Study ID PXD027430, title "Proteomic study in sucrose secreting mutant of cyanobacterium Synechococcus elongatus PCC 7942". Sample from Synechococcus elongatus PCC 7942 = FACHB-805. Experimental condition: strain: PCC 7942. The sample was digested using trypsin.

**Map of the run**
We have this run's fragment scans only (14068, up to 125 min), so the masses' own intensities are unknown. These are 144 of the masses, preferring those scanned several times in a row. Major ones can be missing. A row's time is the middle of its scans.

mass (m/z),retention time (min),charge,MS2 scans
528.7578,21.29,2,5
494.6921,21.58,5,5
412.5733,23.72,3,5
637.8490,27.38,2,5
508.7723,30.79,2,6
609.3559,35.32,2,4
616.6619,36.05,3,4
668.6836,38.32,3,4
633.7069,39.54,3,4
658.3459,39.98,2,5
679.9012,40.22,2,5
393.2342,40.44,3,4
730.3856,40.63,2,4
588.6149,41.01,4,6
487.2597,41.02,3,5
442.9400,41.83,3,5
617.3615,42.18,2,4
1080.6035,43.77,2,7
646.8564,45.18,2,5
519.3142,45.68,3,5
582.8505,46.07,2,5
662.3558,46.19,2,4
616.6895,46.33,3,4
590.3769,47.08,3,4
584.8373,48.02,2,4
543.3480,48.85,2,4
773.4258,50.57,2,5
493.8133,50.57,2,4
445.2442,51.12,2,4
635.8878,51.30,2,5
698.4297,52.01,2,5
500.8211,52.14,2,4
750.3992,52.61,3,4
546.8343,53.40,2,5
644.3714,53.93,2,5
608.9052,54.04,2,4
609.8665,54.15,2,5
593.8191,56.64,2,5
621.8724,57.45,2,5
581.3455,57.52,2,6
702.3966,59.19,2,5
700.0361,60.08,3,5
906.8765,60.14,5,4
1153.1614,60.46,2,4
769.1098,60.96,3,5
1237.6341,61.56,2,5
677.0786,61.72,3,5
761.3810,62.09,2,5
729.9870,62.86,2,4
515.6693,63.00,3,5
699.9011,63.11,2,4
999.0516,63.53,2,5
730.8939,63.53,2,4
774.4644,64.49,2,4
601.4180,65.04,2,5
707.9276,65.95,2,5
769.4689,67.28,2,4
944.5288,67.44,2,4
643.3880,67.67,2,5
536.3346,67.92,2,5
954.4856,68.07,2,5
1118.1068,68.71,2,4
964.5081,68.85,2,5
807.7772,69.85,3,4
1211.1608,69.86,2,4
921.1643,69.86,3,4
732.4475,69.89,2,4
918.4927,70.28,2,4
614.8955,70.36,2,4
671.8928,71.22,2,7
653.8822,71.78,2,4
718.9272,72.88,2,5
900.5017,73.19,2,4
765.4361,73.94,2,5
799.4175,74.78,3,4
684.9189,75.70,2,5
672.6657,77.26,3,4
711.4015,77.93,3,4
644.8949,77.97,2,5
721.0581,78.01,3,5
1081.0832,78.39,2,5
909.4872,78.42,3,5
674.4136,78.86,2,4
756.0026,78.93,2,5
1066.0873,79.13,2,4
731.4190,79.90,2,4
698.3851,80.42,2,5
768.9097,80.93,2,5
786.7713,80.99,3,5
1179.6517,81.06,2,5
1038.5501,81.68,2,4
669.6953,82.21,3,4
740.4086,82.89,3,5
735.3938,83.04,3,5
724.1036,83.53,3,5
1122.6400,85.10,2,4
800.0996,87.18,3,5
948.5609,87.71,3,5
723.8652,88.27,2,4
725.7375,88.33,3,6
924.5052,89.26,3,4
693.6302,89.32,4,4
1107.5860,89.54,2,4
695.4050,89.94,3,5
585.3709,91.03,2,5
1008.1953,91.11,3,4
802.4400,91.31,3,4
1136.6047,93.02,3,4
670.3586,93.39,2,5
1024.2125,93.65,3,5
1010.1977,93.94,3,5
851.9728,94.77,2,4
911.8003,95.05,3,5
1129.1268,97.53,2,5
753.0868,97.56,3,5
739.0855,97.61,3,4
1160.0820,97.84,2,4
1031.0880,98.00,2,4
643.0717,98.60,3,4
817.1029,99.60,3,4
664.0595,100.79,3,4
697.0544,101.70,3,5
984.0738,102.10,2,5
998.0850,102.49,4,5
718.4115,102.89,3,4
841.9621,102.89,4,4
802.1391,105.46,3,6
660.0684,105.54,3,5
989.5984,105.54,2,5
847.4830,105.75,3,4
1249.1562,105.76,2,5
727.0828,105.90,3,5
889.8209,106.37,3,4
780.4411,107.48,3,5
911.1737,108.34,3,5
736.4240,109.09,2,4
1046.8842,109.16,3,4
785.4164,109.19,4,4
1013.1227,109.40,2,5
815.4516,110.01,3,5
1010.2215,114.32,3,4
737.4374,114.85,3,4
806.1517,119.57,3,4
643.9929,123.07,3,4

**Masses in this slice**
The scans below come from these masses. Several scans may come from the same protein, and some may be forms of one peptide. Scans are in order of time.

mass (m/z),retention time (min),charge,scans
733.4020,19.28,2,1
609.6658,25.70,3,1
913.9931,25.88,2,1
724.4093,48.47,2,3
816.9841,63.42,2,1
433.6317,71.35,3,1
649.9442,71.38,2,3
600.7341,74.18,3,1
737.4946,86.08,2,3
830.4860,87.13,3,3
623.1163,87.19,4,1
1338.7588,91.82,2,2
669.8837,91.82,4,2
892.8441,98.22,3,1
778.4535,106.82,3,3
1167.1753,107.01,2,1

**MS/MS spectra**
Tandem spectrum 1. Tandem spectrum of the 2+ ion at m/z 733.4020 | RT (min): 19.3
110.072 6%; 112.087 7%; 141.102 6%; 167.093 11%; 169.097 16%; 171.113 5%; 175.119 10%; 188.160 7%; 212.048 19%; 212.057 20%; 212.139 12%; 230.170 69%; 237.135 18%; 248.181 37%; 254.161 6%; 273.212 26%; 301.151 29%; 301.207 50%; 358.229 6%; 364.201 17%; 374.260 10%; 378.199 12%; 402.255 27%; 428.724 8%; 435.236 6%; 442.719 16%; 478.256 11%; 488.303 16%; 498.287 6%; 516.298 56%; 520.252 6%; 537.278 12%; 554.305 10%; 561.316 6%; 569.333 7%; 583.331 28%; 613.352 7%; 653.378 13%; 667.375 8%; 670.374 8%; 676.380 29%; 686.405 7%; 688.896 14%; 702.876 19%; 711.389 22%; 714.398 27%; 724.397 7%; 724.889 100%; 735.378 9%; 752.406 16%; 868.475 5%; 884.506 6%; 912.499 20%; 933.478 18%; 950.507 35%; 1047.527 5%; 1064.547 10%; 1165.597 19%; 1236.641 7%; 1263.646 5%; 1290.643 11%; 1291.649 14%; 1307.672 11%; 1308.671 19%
Peak identities: 724.889 -> precursor-NH3++, 230.170 -> whole tag, 516.298 -> b3, 301.207 -> b1, 950.507 -> y9, 301.151 -> y3, 583.331 -> b9++, 402.255 -> b2, 714.398 -> b5, 273.212 -> a1, 912.499 -> b7, 1165.597 -> y11, 933.478 -> y9-NH3, 752.406 -> y7, 169.097 -> internal PA, 488.303 -> a3, 537.278 -> y5-NH3, 554.305 -> y5, 1064.547 -> y10, 374.260 -> a2, 735.378 -> y7-NH3, 667.375 -> b11++, 724.397 -> precursor-H2O++, 112.087 -> Imm-R-NH3, 613.352 -> b4, 686.405 -> a5, 141.102 -> internal PA-CO, 498.287 -> b3-H2O, 884.506 -> a7, 254.161 -> internal PR, 1047.527 -> y10-NH3
Likeliest peptide: [+229.1629]-ATNPTPTPRPAN
Confidence: very strong, 99%

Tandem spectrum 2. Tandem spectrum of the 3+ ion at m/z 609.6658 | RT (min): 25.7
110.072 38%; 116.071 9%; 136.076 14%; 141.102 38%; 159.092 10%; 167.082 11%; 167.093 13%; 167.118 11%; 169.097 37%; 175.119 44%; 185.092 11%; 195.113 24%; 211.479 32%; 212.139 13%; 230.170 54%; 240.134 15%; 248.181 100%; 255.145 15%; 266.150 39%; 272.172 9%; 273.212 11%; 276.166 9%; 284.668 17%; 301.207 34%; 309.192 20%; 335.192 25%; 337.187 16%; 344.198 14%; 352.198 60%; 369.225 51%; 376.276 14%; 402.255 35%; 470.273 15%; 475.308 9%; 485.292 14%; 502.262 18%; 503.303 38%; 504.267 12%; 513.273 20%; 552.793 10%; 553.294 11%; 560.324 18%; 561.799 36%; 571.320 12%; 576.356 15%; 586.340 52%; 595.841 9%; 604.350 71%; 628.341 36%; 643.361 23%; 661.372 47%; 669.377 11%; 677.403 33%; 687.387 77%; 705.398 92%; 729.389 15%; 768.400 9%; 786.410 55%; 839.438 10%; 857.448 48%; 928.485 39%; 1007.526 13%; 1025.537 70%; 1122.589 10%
Peak identities: 705.398 -> b5, 687.387 -> b5-H2O, 604.350 -> b4, 1025.537 -> y11, 352.198 -> y3-NH3, 786.410 -> y8, 230.170 -> whole tag, 586.340 -> b4-H2O, 369.225 -> y3, 857.448 -> y9, 175.119 -> y1, 928.485 -> y10, 266.150 -> internal PPA, 503.303 -> b3, 141.102 -> internal PA-CO, 169.097 -> internal PA, 561.799 -> y12++, 628.341 -> y6, 402.255 -> b2, 301.207 -> b1, 677.403 -> a5, 195.113 -> internal PP, 513.273 -> y11++, 337.187 -> internal PPAA, 576.356 -> a4, 470.273 -> y4, 240.134 -> internal PAA, 255.145 -> y2-NH3, 729.389 -> y7, 485.292 -> b3-H2O, 1007.526 -> y11-H2O, 504.267 -> y11-H2O++, 571.320 -> y5, 167.118 -> internal PP-CO, 553.294 -> y12-H2O++ M+1, 273.212 -> a1, 552.793 -> y12-H2O++, 1122.589 -> y12, 839.438 -> y9-H2O, 768.400 -> y8-H2O, 475.308 -> a3, 272.172 -> y2
Likeliest peptide: [+229.1629]-ATTTTPPAAGTGTTPPR
Confidence: very strong, 99%

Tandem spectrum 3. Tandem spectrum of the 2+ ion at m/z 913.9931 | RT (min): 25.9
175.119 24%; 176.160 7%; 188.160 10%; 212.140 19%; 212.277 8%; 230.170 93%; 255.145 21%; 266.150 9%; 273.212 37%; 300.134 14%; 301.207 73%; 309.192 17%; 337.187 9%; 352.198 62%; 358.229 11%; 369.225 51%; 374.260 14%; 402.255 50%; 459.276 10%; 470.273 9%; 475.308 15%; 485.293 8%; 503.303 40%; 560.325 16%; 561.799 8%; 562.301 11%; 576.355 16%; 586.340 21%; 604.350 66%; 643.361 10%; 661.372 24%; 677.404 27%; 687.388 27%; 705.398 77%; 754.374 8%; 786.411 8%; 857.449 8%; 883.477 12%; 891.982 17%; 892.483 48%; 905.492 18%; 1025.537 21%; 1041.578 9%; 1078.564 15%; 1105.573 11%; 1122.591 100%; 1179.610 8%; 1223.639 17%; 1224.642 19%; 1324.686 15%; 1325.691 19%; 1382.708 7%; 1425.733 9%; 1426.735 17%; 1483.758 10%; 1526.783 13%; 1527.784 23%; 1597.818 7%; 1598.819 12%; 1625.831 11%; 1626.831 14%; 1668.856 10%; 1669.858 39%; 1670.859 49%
The same neutral mass as scan 2, at another charge and at about the same time. Shared peaks include that scan's y1, y3, y4, y8, y9, y11, y12 and y12++.
Peak identities: 1122.591 -> y12, 230.170 -> whole tag, 705.398 -> b5, 301.207 -> b1, 604.350 -> b4, 352.198 -> y3-NH3, 369.225 -> y3, 402.255 -> b2, 503.303 -> b3, 273.212 -> a1, 677.404 -> a5, 687.388 -> b5-H2O, 175.119 -> y1, 1527.784 -> y16 M+1, 586.340 -> b4-H2O, 1025.537 -> y11, 255.145 -> y2-NH3, 1224.642 -> y13 M+1, 1325.691 -> y14 M+1, 1223.639 -> y13, 576.355 -> a4, 1324.686 -> y14, 475.308 -> a3, 374.260 -> a2, 1526.783 -> y16, 1105.573 -> y12-NH3, 562.301 -> y12++ M+1, 337.187 -> internal PPAA, 266.150 -> internal PPA, 1041.578 -> b9, 1425.733 -> y15, 470.273 -> y4, 857.449 -> y9, 485.293 -> b3-H2O, 786.411 -> y8, 561.799 -> y12++
Likeliest peptide: [+229.1629]-ATTTTPPAAGTGTTPPR
Confidence: very strong, 99%

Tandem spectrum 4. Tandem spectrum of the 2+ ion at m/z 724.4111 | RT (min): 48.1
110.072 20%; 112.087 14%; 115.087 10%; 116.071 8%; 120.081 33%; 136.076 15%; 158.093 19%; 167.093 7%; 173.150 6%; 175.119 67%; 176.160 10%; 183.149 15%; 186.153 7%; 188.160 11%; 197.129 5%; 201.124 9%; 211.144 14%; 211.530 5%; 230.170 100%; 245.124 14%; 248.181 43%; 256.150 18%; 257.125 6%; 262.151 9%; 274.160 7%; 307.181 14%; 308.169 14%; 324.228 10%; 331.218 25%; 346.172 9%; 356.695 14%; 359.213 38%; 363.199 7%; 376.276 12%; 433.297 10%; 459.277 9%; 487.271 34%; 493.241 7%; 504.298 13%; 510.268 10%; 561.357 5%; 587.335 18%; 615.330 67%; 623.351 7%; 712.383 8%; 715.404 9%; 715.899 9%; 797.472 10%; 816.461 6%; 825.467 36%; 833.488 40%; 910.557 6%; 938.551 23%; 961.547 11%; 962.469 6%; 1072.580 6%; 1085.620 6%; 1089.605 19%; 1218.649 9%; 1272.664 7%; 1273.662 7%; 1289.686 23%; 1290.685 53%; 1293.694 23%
Peak identities: 230.170 -> whole tag, 615.330 -> b3, 175.119 -> y1, 833.488 -> y7, 359.213 -> b1, 825.467 -> b5, 487.271 -> b2, 120.081 -> Imm-F, 331.218 -> a1, 938.551 -> b6, 1089.605 -> y9, 158.093 -> y1-NH3, 587.335 -> a3, 183.149 -> internal PL-CO, 211.144 -> internal PL, 112.087 -> Imm-R-NH3, 245.124 -> y2-NH3, 961.547 -> y8, 797.472 -> a5, 510.268 -> y4, 324.228 -> internal PLL, 262.151 -> y2, 715.899 -> precursor-NH3++, 346.172 -> y3-NH3, 715.404 -> precursor-H2O++, 459.277 -> a2, 712.383 -> b4, 623.351 -> y5, 493.241 -> y4-NH3, 363.199 -> y3, 257.125 -> internal QQ, 1072.580 -> y9-NH3, 1085.620 -> b7, 910.557 -> a6, 816.461 -> y7-NH3
Likeliest peptide: [+229.1629]-EQQPLLFTSR
Confidence: very strong, 99%

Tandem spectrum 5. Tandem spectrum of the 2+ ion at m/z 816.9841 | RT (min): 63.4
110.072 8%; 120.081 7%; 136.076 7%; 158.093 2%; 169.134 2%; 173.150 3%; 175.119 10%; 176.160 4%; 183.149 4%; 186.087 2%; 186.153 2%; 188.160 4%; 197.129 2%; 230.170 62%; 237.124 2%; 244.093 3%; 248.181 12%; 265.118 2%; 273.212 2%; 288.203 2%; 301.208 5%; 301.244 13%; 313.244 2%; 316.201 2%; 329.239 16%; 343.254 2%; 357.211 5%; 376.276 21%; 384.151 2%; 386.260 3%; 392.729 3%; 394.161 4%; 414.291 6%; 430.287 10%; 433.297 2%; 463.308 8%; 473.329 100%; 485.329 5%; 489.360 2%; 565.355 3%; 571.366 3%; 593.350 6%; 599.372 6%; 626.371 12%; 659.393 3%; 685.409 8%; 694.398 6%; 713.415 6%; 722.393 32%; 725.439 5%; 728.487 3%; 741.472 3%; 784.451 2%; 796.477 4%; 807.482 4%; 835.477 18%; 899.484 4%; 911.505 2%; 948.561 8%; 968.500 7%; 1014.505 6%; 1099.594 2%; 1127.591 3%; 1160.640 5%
Peak identities: 473.329 -> y2, 230.170 -> whole tag, 722.393 -> b4, 376.276 -> y1, 835.477 -> b5, 329.239 -> b1, 301.244 -> a1, 430.287 -> b2, 948.561 -> b6, 685.409 -> y4, 136.076 -> Imm-Y, 694.398 -> a4, 593.350 -> b3, 1160.640 -> b8, 394.161 -> internal TYE, 807.482 -> a5, 565.355 -> a3, 237.124 -> internal TY-CO, 265.118 -> internal TY
Likeliest peptide: [+229.1629]-VTYEIIPDPK[+229.1629]
Confidence: very strong, 99%

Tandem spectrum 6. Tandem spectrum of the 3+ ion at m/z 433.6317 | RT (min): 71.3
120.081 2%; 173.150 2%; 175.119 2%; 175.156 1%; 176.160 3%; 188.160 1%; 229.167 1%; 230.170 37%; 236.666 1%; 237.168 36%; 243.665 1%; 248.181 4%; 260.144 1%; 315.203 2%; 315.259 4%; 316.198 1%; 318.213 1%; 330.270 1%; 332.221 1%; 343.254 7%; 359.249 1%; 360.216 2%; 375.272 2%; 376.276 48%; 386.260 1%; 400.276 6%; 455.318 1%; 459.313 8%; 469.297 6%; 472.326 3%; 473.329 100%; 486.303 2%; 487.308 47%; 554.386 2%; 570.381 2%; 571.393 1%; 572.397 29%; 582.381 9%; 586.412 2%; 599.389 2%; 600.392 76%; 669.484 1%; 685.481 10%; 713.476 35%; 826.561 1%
Peak identities: 473.329 -> y2, 600.392 -> b4, 376.276 -> y1, 487.308 -> b3, 230.170 -> whole tag, 237.168 -> y2++, 713.476 -> b5, 572.397 -> a4, 685.481 -> a5, 582.381 -> b4-H2O, 459.313 -> a3, 343.254 -> b1, 469.297 -> b3-H2O, 400.276 -> b2, 315.259 -> a1, 586.412 -> y3, 455.318 -> y2-H2O, 359.249 -> y1-NH3, 826.561 -> b6
Likeliest peptide: [+229.1629]-IGSLLLPK[+229.1629]
Confidence: very strong, 99%

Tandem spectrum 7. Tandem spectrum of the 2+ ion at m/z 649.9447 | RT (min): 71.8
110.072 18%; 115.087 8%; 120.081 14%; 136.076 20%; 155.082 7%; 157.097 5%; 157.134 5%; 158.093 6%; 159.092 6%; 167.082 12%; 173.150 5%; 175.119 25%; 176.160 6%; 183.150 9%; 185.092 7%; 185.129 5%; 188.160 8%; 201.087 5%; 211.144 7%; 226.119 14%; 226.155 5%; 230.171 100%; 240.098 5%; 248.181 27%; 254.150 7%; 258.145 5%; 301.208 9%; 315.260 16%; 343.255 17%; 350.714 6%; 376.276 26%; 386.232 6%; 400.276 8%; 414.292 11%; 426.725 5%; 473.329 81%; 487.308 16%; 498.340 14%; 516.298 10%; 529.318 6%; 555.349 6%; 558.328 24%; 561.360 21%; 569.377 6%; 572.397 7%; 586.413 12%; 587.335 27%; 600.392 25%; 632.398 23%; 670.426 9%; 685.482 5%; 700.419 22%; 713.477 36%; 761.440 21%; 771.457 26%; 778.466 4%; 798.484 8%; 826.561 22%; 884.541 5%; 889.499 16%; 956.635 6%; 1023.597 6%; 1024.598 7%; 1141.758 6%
Same neutral mass as scan 6, in a different charge state and at about the same time. The peaks in common include scan 6's b2, b3, b4, b5, b6, y1, y2 and y3.
Peak identities: 230.171 -> whole tag, 473.329 -> y2, 713.477 -> b5, 376.276 -> y1, 600.392 -> b4, 826.561 -> b6, 343.255 -> b1, 315.260 -> a1, 487.308 -> b3, 586.413 -> y3, 400.276 -> b2, 572.397 -> a4, 956.635 -> y7, 258.145 -> internal GSL, 685.482 -> a5
Likeliest peptide: [+229.1629]-IGSLLLPK[+229.1629]
Confidence: very strong, 99%

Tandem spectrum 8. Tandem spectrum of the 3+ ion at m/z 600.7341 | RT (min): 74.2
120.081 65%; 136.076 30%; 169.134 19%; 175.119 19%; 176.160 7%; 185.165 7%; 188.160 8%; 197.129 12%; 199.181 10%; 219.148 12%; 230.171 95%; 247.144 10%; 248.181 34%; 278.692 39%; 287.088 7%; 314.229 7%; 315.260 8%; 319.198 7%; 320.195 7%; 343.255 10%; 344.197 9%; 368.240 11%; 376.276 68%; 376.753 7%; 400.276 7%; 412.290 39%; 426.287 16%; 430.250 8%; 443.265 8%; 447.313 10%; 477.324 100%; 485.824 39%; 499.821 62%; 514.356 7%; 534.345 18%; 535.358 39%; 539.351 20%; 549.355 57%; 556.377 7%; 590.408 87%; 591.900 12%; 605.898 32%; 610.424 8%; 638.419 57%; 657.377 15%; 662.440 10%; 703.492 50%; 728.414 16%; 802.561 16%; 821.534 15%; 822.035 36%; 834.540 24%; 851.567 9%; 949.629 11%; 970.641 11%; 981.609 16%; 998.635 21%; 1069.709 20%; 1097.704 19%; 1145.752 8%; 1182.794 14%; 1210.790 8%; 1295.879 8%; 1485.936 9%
Peak identities: 477.324 -> y2, 230.171 -> whole tag, 590.408 -> y3, 376.276 -> y1, 120.081 -> Imm-F, 499.821 -> b7++, 638.419 -> b4-NH3, 549.355 -> b8++, 703.492 -> y4, 278.692 -> b3++, 605.898 -> b9++, 834.540 -> b6-NH3, 998.635 -> b7, 539.351 -> b3-NH3, 1069.709 -> a8, 169.134 -> internal VP-CO, 1097.704 -> b8, 802.561 -> y5, 981.609 -> b7-NH3, 426.287 -> b6++, 1182.794 -> a9, 219.148 -> internal VF-CO, 197.129 -> internal VP, 368.240 -> b5-NH3++, 970.641 -> a7, 949.629 -> y6, 247.144 -> internal VF, 662.440 -> b10++, 343.255 -> b1, 344.197 -> internal PVF, 851.567 -> b6, 443.265 -> internal VPVF, 1145.752 -> y8, 1210.790 -> b9, 315.260 -> a1, 556.377 -> b3, 400.276 -> b2, 376.753 -> b5++
Likeliest peptide: [+229.1629]-IGRVPVFVILTK[+229.1629]
Confidence: very strong, 99%

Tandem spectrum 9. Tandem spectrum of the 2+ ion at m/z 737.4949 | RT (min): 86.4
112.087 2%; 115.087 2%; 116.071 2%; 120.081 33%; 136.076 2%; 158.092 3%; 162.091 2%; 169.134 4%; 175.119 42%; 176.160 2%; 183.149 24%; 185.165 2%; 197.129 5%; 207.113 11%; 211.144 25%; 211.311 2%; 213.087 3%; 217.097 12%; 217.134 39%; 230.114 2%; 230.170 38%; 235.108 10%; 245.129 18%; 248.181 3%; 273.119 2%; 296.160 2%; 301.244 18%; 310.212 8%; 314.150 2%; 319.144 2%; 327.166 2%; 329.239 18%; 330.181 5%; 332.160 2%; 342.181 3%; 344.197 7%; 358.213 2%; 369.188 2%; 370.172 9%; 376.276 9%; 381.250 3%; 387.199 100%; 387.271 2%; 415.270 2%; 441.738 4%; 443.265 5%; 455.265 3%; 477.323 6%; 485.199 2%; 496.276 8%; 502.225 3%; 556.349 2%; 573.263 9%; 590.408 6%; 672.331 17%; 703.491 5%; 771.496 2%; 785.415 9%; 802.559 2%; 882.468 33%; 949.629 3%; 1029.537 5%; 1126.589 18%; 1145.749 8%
Against scan 8, this peptide measures about 326.21 Da lighter. Recurring here: scan 8's y1, y2, y3, y4, y5, y6 and y8. Shifted by that mass: scan 8's b8 to 771.496 (b5 here).
Peak identities: 230.170 -> whole tag, 120.081 -> Imm-F, 329.239 -> b1, 301.244 -> a1, 376.276 -> y1, 1145.749 -> y8, 477.323 -> y2, 590.408 -> y3, 703.491 -> y4, 949.629 -> y6, 802.559 -> y5, 771.496 -> b5
Likeliest peptide: [+229.1629]-VPVFVILTK[+229.1629]
Confidence: very strong, 99%

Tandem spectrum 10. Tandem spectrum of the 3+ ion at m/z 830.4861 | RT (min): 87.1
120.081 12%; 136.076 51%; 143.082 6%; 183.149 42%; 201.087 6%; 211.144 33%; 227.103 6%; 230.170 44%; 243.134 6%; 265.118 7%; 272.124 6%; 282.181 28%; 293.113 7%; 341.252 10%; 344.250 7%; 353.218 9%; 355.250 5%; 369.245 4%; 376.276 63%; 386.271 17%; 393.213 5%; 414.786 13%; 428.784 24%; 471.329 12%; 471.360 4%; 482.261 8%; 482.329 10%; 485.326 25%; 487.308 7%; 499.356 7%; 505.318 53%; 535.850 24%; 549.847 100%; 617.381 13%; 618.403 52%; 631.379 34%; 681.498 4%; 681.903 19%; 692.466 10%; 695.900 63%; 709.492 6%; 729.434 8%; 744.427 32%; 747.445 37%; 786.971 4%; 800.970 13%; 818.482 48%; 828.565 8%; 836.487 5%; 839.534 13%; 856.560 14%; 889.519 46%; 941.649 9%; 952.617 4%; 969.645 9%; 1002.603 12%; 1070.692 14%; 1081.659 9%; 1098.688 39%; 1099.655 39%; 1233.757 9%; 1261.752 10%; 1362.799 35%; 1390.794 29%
Peak identities: 549.847 -> b7++, 695.900 -> b9++, 376.276 -> y1, 505.318 -> y2, 618.403 -> y3, 136.076 -> Imm-Y, 818.482 -> y5, 889.519 -> y6, 230.170 -> whole tag, 183.149 -> internal IP-CO, 1099.655 -> y8, 1098.688 -> b7, 747.445 -> y4, 1362.799 -> a9, 631.379 -> b8++, 211.144 -> internal IP, 744.427 -> b10++, 1390.794 -> b9, 282.181 -> internal PLA, 485.326 -> b6++, 428.784 -> b5++, 386.271 -> b1, 1070.692 -> a7, 856.560 -> b5, 839.534 -> b5-NH3, 800.970 -> b11++, 120.081 -> Imm-F, 1002.603 -> y7, 692.466 -> b4-NH3, 482.329 -> b2-NH3, 1261.752 -> b8, 969.645 -> b6, 1081.659 -> b7-NH3, 353.218 -> internal PLAA, 941.649 -> a6, 1233.757 -> a8, 729.434 -> y4-H2O, 482.261 -> internal PLAAE, 828.565 -> a5, 293.113 -> internal EY, 499.356 -> b2, 487.308 -> y2-H2O, 265.118 -> internal EY-CO, 243.134 -> internal LE, 709.492 -> b4, 143.082 -> internal AA, 227.103 -> internal EP, 272.124 -> internal AAE, 201.087 -> internal AE, 355.250 -> b4++, 836.487 -> b12++, 471.360 -> a2, 952.617 -> b6-NH3, 681.498 -> a4
Likeliest peptide: [+229.1629]-RIPLFLEYEPLAAELEK[+229.1629]
Confidence: very strong, 99%

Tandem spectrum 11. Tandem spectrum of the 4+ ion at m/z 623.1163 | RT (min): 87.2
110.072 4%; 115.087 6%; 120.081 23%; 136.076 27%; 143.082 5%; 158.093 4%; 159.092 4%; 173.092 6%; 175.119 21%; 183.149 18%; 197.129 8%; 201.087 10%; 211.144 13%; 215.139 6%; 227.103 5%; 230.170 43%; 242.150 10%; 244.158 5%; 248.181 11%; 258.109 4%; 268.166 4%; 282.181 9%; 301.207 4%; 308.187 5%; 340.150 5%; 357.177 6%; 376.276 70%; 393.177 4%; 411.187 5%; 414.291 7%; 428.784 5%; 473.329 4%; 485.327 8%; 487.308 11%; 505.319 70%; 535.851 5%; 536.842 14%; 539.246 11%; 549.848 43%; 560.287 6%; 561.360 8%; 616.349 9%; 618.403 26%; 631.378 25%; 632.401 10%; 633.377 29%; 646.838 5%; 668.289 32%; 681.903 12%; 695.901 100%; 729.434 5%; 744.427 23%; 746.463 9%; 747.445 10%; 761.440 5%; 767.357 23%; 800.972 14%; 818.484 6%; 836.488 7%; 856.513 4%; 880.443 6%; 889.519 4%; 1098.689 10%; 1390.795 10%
Same neutral mass as scan 10, at another charge and at about the same time. The peaks in common include scan 10's b11++, b12++, y1, y2, y3, y4, y5 and y6.
Peak identities: 695.901 -> b9++, 376.276 -> y1, 505.319 -> y2, 230.170 -> whole tag, 549.848 -> b7++, 136.076 -> Imm-Y, 618.403 -> y3, 631.378 -> b8++, 120.081 -> Imm-F, 744.427 -> b10++, 183.149 -> internal IP-CO, 800.972 -> b11++, 211.144 -> internal IP, 487.308 -> y2-H2O, 201.087 -> internal AE, 747.445 -> y4, 1098.689 -> b7, 1390.795 -> b9, 282.181 -> internal PLA, 485.327 -> b6++, 836.488 -> b12++, 818.484 -> y5, 173.092 -> internal AE-CO, 115.087 -> internal AA-CO, 729.434 -> y4-H2O, 143.082 -> internal AA, 428.784 -> b5++, 227.103 -> internal EP, 244.158 -> y2-H2O++, 889.519 -> y6
Likeliest peptide: [+229.1629]-RIPLFLEYEPLAAELEK[+229.1629]
Confidence: very strong, 99%

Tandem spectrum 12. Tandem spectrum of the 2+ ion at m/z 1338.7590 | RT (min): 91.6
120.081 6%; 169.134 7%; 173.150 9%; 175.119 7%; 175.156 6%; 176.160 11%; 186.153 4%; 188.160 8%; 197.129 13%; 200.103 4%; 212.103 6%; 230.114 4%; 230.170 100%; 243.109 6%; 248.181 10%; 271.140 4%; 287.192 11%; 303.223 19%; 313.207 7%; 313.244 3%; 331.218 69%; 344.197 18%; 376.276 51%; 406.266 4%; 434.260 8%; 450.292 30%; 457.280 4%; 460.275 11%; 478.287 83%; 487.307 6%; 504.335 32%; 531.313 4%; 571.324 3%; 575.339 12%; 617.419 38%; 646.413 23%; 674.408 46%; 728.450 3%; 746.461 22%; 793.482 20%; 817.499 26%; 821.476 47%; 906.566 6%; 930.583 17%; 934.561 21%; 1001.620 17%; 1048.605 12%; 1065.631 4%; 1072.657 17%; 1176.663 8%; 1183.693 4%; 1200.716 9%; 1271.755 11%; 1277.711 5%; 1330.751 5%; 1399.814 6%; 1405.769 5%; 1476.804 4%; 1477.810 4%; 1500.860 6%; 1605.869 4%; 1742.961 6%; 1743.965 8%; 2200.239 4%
Peak identities: 230.170 -> whole tag, 478.287 -> b2, 331.218 -> b1, 376.276 -> y1, 821.476 -> b5, 674.408 -> b4, 617.419 -> y3, 504.335 -> y2, 450.292 -> a2, 817.499 -> y5, 646.413 -> a4, 746.461 -> y4, 934.561 -> b6, 793.482 -> a5, 303.223 -> a1, 344.197 -> internal FPV, 1072.657 -> y8, 930.583 -> y6, 1001.620 -> y7, 197.129 -> internal PV, 1048.605 -> b7, 575.339 -> b3, 460.275 -> b2-H2O, 1271.755 -> y10, 1200.716 -> y9, 1743.965 -> y14 M+1, 1176.663 -> b8, 169.134 -> internal PV-CO, 243.109 -> internal NQ, 487.307 -> y2-NH3, 1500.860 -> y12, 906.566 -> a6, 1742.961 -> y14, 1399.814 -> y11, 120.081 -> Imm-F, 212.103 -> internal QT-H2O, 1405.769 -> b10, 1277.711 -> b9, 271.140 -> internal AQA, 457.280 -> internal PVFI, 1477.810 -> b11 M+1, 200.103 -> internal QA, 1183.693 -> y9-NH3, 1476.804 -> b11, 230.114 -> internal QT, 728.450 -> y4-H2O, 571.324 -> internal PVFIN
Likeliest peptide: [+229.1629]-TFPVFINQTQAQAALAELQK[+229.1629]
Confidence: very strong, 99%

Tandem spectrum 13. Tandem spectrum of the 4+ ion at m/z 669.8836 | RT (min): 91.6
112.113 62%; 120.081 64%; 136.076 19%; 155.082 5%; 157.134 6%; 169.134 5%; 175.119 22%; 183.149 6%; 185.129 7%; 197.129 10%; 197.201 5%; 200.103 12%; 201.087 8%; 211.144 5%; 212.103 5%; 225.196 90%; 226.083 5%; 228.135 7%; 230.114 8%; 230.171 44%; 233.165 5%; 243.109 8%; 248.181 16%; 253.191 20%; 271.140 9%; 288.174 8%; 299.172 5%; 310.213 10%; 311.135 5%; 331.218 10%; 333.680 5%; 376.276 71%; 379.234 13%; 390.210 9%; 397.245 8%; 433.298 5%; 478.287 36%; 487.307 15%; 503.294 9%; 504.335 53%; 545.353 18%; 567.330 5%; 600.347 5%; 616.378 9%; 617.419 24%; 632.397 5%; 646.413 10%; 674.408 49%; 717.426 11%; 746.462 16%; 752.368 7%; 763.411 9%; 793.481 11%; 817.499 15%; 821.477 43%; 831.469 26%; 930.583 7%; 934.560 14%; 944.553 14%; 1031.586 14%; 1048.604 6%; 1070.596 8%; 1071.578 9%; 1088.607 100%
The same neutral mass as scan 12, in a different charge state and at about the same time. The peaks in common include scan 12's b6, b7, y1, y2, y3, y4, y5 and y6.
Peak identities: 376.276 -> y1, 120.081 -> Imm-F, 504.335 -> y2, 674.408 -> b4, 230.171 -> whole tag, 821.477 -> b5, 478.287 -> b2, 617.419 -> y3, 746.462 -> y4, 817.499 -> y5, 487.307 -> y2-NH3, 934.560 -> b6, 1031.586 -> b7-NH3, 793.481 -> a5, 331.218 -> b1, 646.413 -> a4, 271.140 -> internal AQA, 930.583 -> y6, 1048.604 -> b7
Likeliest peptide: [+229.1629]-TFPVFINQTQAQAALAELQK[+229.1629]
Confidence: very strong, 99%

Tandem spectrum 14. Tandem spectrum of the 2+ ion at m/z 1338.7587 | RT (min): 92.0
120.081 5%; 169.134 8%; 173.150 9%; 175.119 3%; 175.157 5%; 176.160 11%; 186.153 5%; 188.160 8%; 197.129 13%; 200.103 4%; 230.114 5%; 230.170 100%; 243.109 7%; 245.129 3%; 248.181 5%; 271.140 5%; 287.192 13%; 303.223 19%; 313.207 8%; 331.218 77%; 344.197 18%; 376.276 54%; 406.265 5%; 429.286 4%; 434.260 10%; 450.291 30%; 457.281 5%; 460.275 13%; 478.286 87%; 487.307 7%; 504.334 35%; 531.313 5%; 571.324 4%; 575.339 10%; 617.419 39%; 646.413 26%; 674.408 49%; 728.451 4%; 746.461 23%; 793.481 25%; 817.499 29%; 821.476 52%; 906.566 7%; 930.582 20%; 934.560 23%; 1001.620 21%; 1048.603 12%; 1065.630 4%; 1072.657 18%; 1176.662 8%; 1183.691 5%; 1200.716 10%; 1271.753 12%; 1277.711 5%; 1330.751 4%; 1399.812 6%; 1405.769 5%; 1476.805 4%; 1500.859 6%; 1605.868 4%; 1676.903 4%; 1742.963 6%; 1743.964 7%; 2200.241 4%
Same precursor as scan 12 and at about the same time. Recurring here: scan 12's y6, y7, y8, y9, y10, y11, y12 and y14.
Peak identities: 230.170 -> whole tag, 478.286 -> b2, 331.218 -> b1, 376.276 -> y1, 821.476 -> b5, 674.408 -> b4, 617.419 -> y3, 504.334 -> y2, 450.291 -> a2, 817.499 -> y5, 646.413 -> a4, 793.481 -> a5, 746.461 -> y4, 934.560 -> b6, 1001.620 -> y7, 930.582 -> y6, 303.223 -> a1, 344.197 -> internal FPV, 1072.657 -> y8, 460.275 -> b2-H2O, 197.129 -> internal PV, 1048.603 -> b7, 1271.753 -> y10, 1200.716 -> y9, 575.339 -> b3, 1176.662 -> b8, 169.134 -> internal PV-CO, 487.307 -> y2-NH3, 1743.964 -> y14 M+1, 243.109 -> internal NQ, 906.566 -> a6, 1500.859 -> y12, 1399.812 -> y11, 1742.963 -> y14, 1277.711 -> b9, 120.081 -> Imm-F, 1405.769 -> b10, 230.114 -> internal QT, 271.140 -> internal AQA, 457.281 -> internal PVFI, 1183.691 -> y9-NH3, 1476.805 -> b11, 200.103 -> internal QA, 728.451 -> y4-H2O, 571.324 -> internal PVFIN, 245.129 -> internal FP
Likeliest peptide: [+229.1629]-TFPVFINQTQAQAALAELQK[+229.1629]
Confidence: very strong, 99%

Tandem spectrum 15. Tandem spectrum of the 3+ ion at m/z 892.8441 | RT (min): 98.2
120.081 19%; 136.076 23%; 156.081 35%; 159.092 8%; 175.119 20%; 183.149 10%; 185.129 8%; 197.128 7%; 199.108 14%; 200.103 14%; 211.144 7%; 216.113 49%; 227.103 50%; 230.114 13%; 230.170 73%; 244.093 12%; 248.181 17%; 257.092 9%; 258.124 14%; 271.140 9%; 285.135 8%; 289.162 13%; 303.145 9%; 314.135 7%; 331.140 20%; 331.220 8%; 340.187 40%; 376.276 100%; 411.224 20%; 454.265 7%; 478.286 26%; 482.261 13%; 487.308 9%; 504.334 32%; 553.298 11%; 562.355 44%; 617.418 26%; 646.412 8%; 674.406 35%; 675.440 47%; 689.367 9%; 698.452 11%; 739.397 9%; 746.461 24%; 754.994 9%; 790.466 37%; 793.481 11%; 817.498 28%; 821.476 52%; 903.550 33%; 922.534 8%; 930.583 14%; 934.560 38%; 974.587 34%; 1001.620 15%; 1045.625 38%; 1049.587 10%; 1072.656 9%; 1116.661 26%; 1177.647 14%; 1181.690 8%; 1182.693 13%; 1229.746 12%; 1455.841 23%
The same neutral mass as scan 13, in a different charge state, but 7 min later. Recurring here: that scan's b5, b6, y1, y2, y3, y4, y5 and y6.
Peak identities: 376.276 -> y1, 230.170 -> whole tag, 821.476 -> b5, 934.560 -> b6, 674.406 -> b4, 504.334 -> y2, 817.498 -> y5, 478.286 -> b2, 617.418 -> y3, 746.461 -> y4, 120.081 -> Imm-F, 1001.620 -> y7, 930.583 -> y6, 793.481 -> a5, 271.140 -> internal AQA, 1072.656 -> y8, 487.308 -> y2-NH3, 331.220 -> b1, 646.412 -> a4
Likeliest peptide: [+229.1629]-TFPVFINQTQAQAALAELQK[+229.1629]
Confidence: very strong, 99%

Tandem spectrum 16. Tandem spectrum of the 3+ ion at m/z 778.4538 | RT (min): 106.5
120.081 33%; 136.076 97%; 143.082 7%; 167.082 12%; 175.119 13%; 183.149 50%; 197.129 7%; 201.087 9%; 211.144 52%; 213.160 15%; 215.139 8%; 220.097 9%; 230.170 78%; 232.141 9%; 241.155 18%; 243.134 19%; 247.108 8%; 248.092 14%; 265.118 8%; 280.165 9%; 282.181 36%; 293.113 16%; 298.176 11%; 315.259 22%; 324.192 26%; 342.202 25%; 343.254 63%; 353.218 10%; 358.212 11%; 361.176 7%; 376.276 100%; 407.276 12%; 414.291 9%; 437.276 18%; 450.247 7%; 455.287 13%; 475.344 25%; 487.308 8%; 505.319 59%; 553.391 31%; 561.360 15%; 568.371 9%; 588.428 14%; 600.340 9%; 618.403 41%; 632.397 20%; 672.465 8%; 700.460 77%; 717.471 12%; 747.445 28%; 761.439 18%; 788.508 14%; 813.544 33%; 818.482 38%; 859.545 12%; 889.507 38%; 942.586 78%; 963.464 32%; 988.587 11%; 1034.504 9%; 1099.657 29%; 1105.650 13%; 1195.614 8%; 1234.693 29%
Compared with scan 11, this peptide measures about 156.10 Da lighter. Recurring here: that scan's y1, y2, y3, y4 and y5. Shifted by that mass: scan 11's b7 to 942.586 (b6 here), b9 to 1234.693 (b8 here).
Peak identities: 376.276 -> y1, 136.076 -> Imm-Y, 942.586 -> b6, 230.170 -> whole tag, 700.460 -> b4, 343.254 -> b1, 505.319 -> y2, 211.144 -> internal PL, 183.149 -> internal PL-CO, 618.403 -> y3, 818.482 -> y5, 282.181 -> internal PLA, 813.544 -> b5, 120.081 -> Imm-F, 553.391 -> b3, 1099.657 -> y8, 1234.693 -> b8, 747.445 -> y4, 315.259 -> a1, 243.134 -> internal LE, 293.113 -> internal EY, 1105.650 -> b7, 358.212 -> internal PLF, 353.218 -> internal PLAA, 600.340 -> internal PLFLE, 201.087 -> internal AE, 487.308 -> y2-H2O, 672.465 -> a4, 215.139 -> internal LE-CO, 265.118 -> internal EY-CO, 143.082 -> internal AA
Likeliest peptide: [+229.1629]-IPLFLEYEPLAAELEK[+229.1629]
Confidence: very strong, 99%

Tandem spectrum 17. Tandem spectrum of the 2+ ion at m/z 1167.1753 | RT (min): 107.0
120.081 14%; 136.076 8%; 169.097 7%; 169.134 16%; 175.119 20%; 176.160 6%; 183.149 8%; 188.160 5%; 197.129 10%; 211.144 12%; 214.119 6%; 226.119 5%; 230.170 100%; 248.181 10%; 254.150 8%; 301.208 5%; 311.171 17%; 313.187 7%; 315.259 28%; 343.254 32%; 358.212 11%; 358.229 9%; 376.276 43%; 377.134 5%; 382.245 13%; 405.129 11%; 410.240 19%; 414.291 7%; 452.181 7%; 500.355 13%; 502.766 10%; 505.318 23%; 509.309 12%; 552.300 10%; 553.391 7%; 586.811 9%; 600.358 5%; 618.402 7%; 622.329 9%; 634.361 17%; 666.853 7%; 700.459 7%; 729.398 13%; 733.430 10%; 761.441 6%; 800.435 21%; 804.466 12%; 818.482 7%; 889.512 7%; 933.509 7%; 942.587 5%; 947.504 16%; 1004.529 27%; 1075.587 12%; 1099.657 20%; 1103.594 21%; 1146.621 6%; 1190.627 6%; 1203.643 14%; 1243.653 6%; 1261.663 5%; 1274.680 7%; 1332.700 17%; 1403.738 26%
Same neutral mass as scan 16, in a different charge state. Recurring here: scan 16's b3, b4, b6, y1, y2, y3, y5 and y8.
Peak identities: 230.170 -> whole tag, 376.276 -> y1, 343.254 -> b1, 315.259 -> a1, 505.318 -> y2, 1099.657 -> y8, 120.081 -> Imm-F, 358.212 -> internal PLF, 136.076 -> Imm-Y, 818.482 -> y5, 553.391 -> b3, 889.512 -> y6, 700.459 -> b4, 618.402 -> y3, 942.587 -> b6
Likeliest peptide: [+229.1629]-IPLFLEYEPLAAELEK[+229.1629]
Confidence: very strong, 99%
Looks chimeric with: [+229.1629]-QIEEAFGVSAAAPVGGVVVAAAAGAAAEAVEEK[+229.1629] [z=3] - 600.358 -> b3, 634.361 -> y3, 729.398 -> b4, 733.430 -> y4, 800.435 -> b5, 804.466 -> y5, 933.509 -> y6, 947.504 -> b6, 1004.529 -> b7, 1075.587 -> y8, 1103.594 -> b8, 1146.621 -> y9, 1190.627 -> b9, 1203.643 -> y10, 1261.663 -> b10, 1274.680 -> y11, 1332.700 -> b11, 1403.738 -> b12

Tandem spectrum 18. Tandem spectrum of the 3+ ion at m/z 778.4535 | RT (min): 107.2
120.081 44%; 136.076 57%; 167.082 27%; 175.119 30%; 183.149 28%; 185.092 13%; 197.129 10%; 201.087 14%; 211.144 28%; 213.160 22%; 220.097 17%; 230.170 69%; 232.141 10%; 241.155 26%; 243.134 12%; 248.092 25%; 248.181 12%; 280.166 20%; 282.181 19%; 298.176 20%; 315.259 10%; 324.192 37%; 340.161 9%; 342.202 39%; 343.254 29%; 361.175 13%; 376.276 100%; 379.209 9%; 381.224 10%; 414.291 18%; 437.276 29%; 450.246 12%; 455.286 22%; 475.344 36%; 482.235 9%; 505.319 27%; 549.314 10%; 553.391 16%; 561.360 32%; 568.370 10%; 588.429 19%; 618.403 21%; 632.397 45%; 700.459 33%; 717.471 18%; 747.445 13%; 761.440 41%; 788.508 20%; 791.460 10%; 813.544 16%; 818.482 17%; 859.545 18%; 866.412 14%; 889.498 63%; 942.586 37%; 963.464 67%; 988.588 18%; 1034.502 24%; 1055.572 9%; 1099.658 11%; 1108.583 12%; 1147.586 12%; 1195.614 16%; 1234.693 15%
Same precursor as scan 16. The peaks in common include scan 16's b6, b8, y1, y2, y3, y4, y5 and y8.
Peak identities: 376.276 -> y1, 230.170 -> whole tag, 136.076 -> Imm-Y, 120.081 -> Imm-F, 942.586 -> b6, 700.459 -> b4, 343.254 -> b1, 505.319 -> y2, 618.403 -> y3, 282.181 -> internal PLA, 818.482 -> y5, 813.544 -> b5, 553.391 -> b3, 1234.693 -> b8, 747.445 -> y4, 1099.658 -> y8, 315.259 -> a1
Likeliest peptide: [+229.1629]-IPLFLEYEPLAAELEK[+229.1629]
Confidence: very strong, 99%

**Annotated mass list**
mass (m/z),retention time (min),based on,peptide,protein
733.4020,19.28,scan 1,[+229.1629]-ATNPTPTPRPAN,Tic22-like (Q31M27)
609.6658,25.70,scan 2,[+229.1629]-ATTTTPPAAGTGTTPPR,Tic22-like (Q31M27)
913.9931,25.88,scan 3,[+229.1629]-ATTTTPPAAGTGTTPPR,Tic22-like (Q31M27)
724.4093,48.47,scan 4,[+229.1629]-EQQPLLFTSR,Tic22-like (Q31M27)
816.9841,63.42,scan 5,[+229.1629]-VTYEIIPDPK[+229.1629],Tic22-like (Q31M27)
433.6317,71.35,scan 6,[+229.1629]-IGSLLLPK[+229.1629],Tic22-like (Q31M27)
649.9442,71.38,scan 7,[+229.1629]-IGSLLLPK[+229.1629],Tic22-like (Q31M27)
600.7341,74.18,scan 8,[+229.1629]-IGRVPVFVILTK[+229.1629],Tic22-like (Q31M27)
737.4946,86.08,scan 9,[+229.1629]-VPVFVILTK[+229.1629],Tic22-like (Q31M27)
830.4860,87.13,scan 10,[+229.1629]-RIPLFLEYEPLAAELEK[+229.1629],Tic22-like (Q31M27)
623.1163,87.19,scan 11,[+229.1629]-RIPLFLEYEPLAAELEK[+229.1629],Tic22-like (Q31M27)
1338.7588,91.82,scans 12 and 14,[+229.1629]-TFPVFINQTQAQAALAELQK[+229.1629],Tic22-like (Q31M27)
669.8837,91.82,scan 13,[+229.1629]-TFPVFINQTQAQAALAELQK[+229.1629],Tic22-like (Q31M27)
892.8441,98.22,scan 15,[+229.1629]-TFPVFINQTQAQAALAELQK[+229.1629],Tic22-like (Q31M27)
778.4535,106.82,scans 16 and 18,[+229.1629]-IPLFLEYEPLAAELEK[+229.1629],Tic22-like (Q31M27)
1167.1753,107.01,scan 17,[+229.1629]-IPLFLEYEPLAAELEK[+229.1629],Tic22-like (Q31M27)

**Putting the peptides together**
- Scans 1, 2, 3, 4, 5, 6, 7, 8, 9, 10, 11, 12, 13, 14, 15, 16, 17 and 18: 10 peptides of Tic22-like (Synpcc7942_1862, Q31M27). These scans cover residues 41-62, 72-91, 102-109, 126-135, 194-210 and 279-307 of its 307 residues.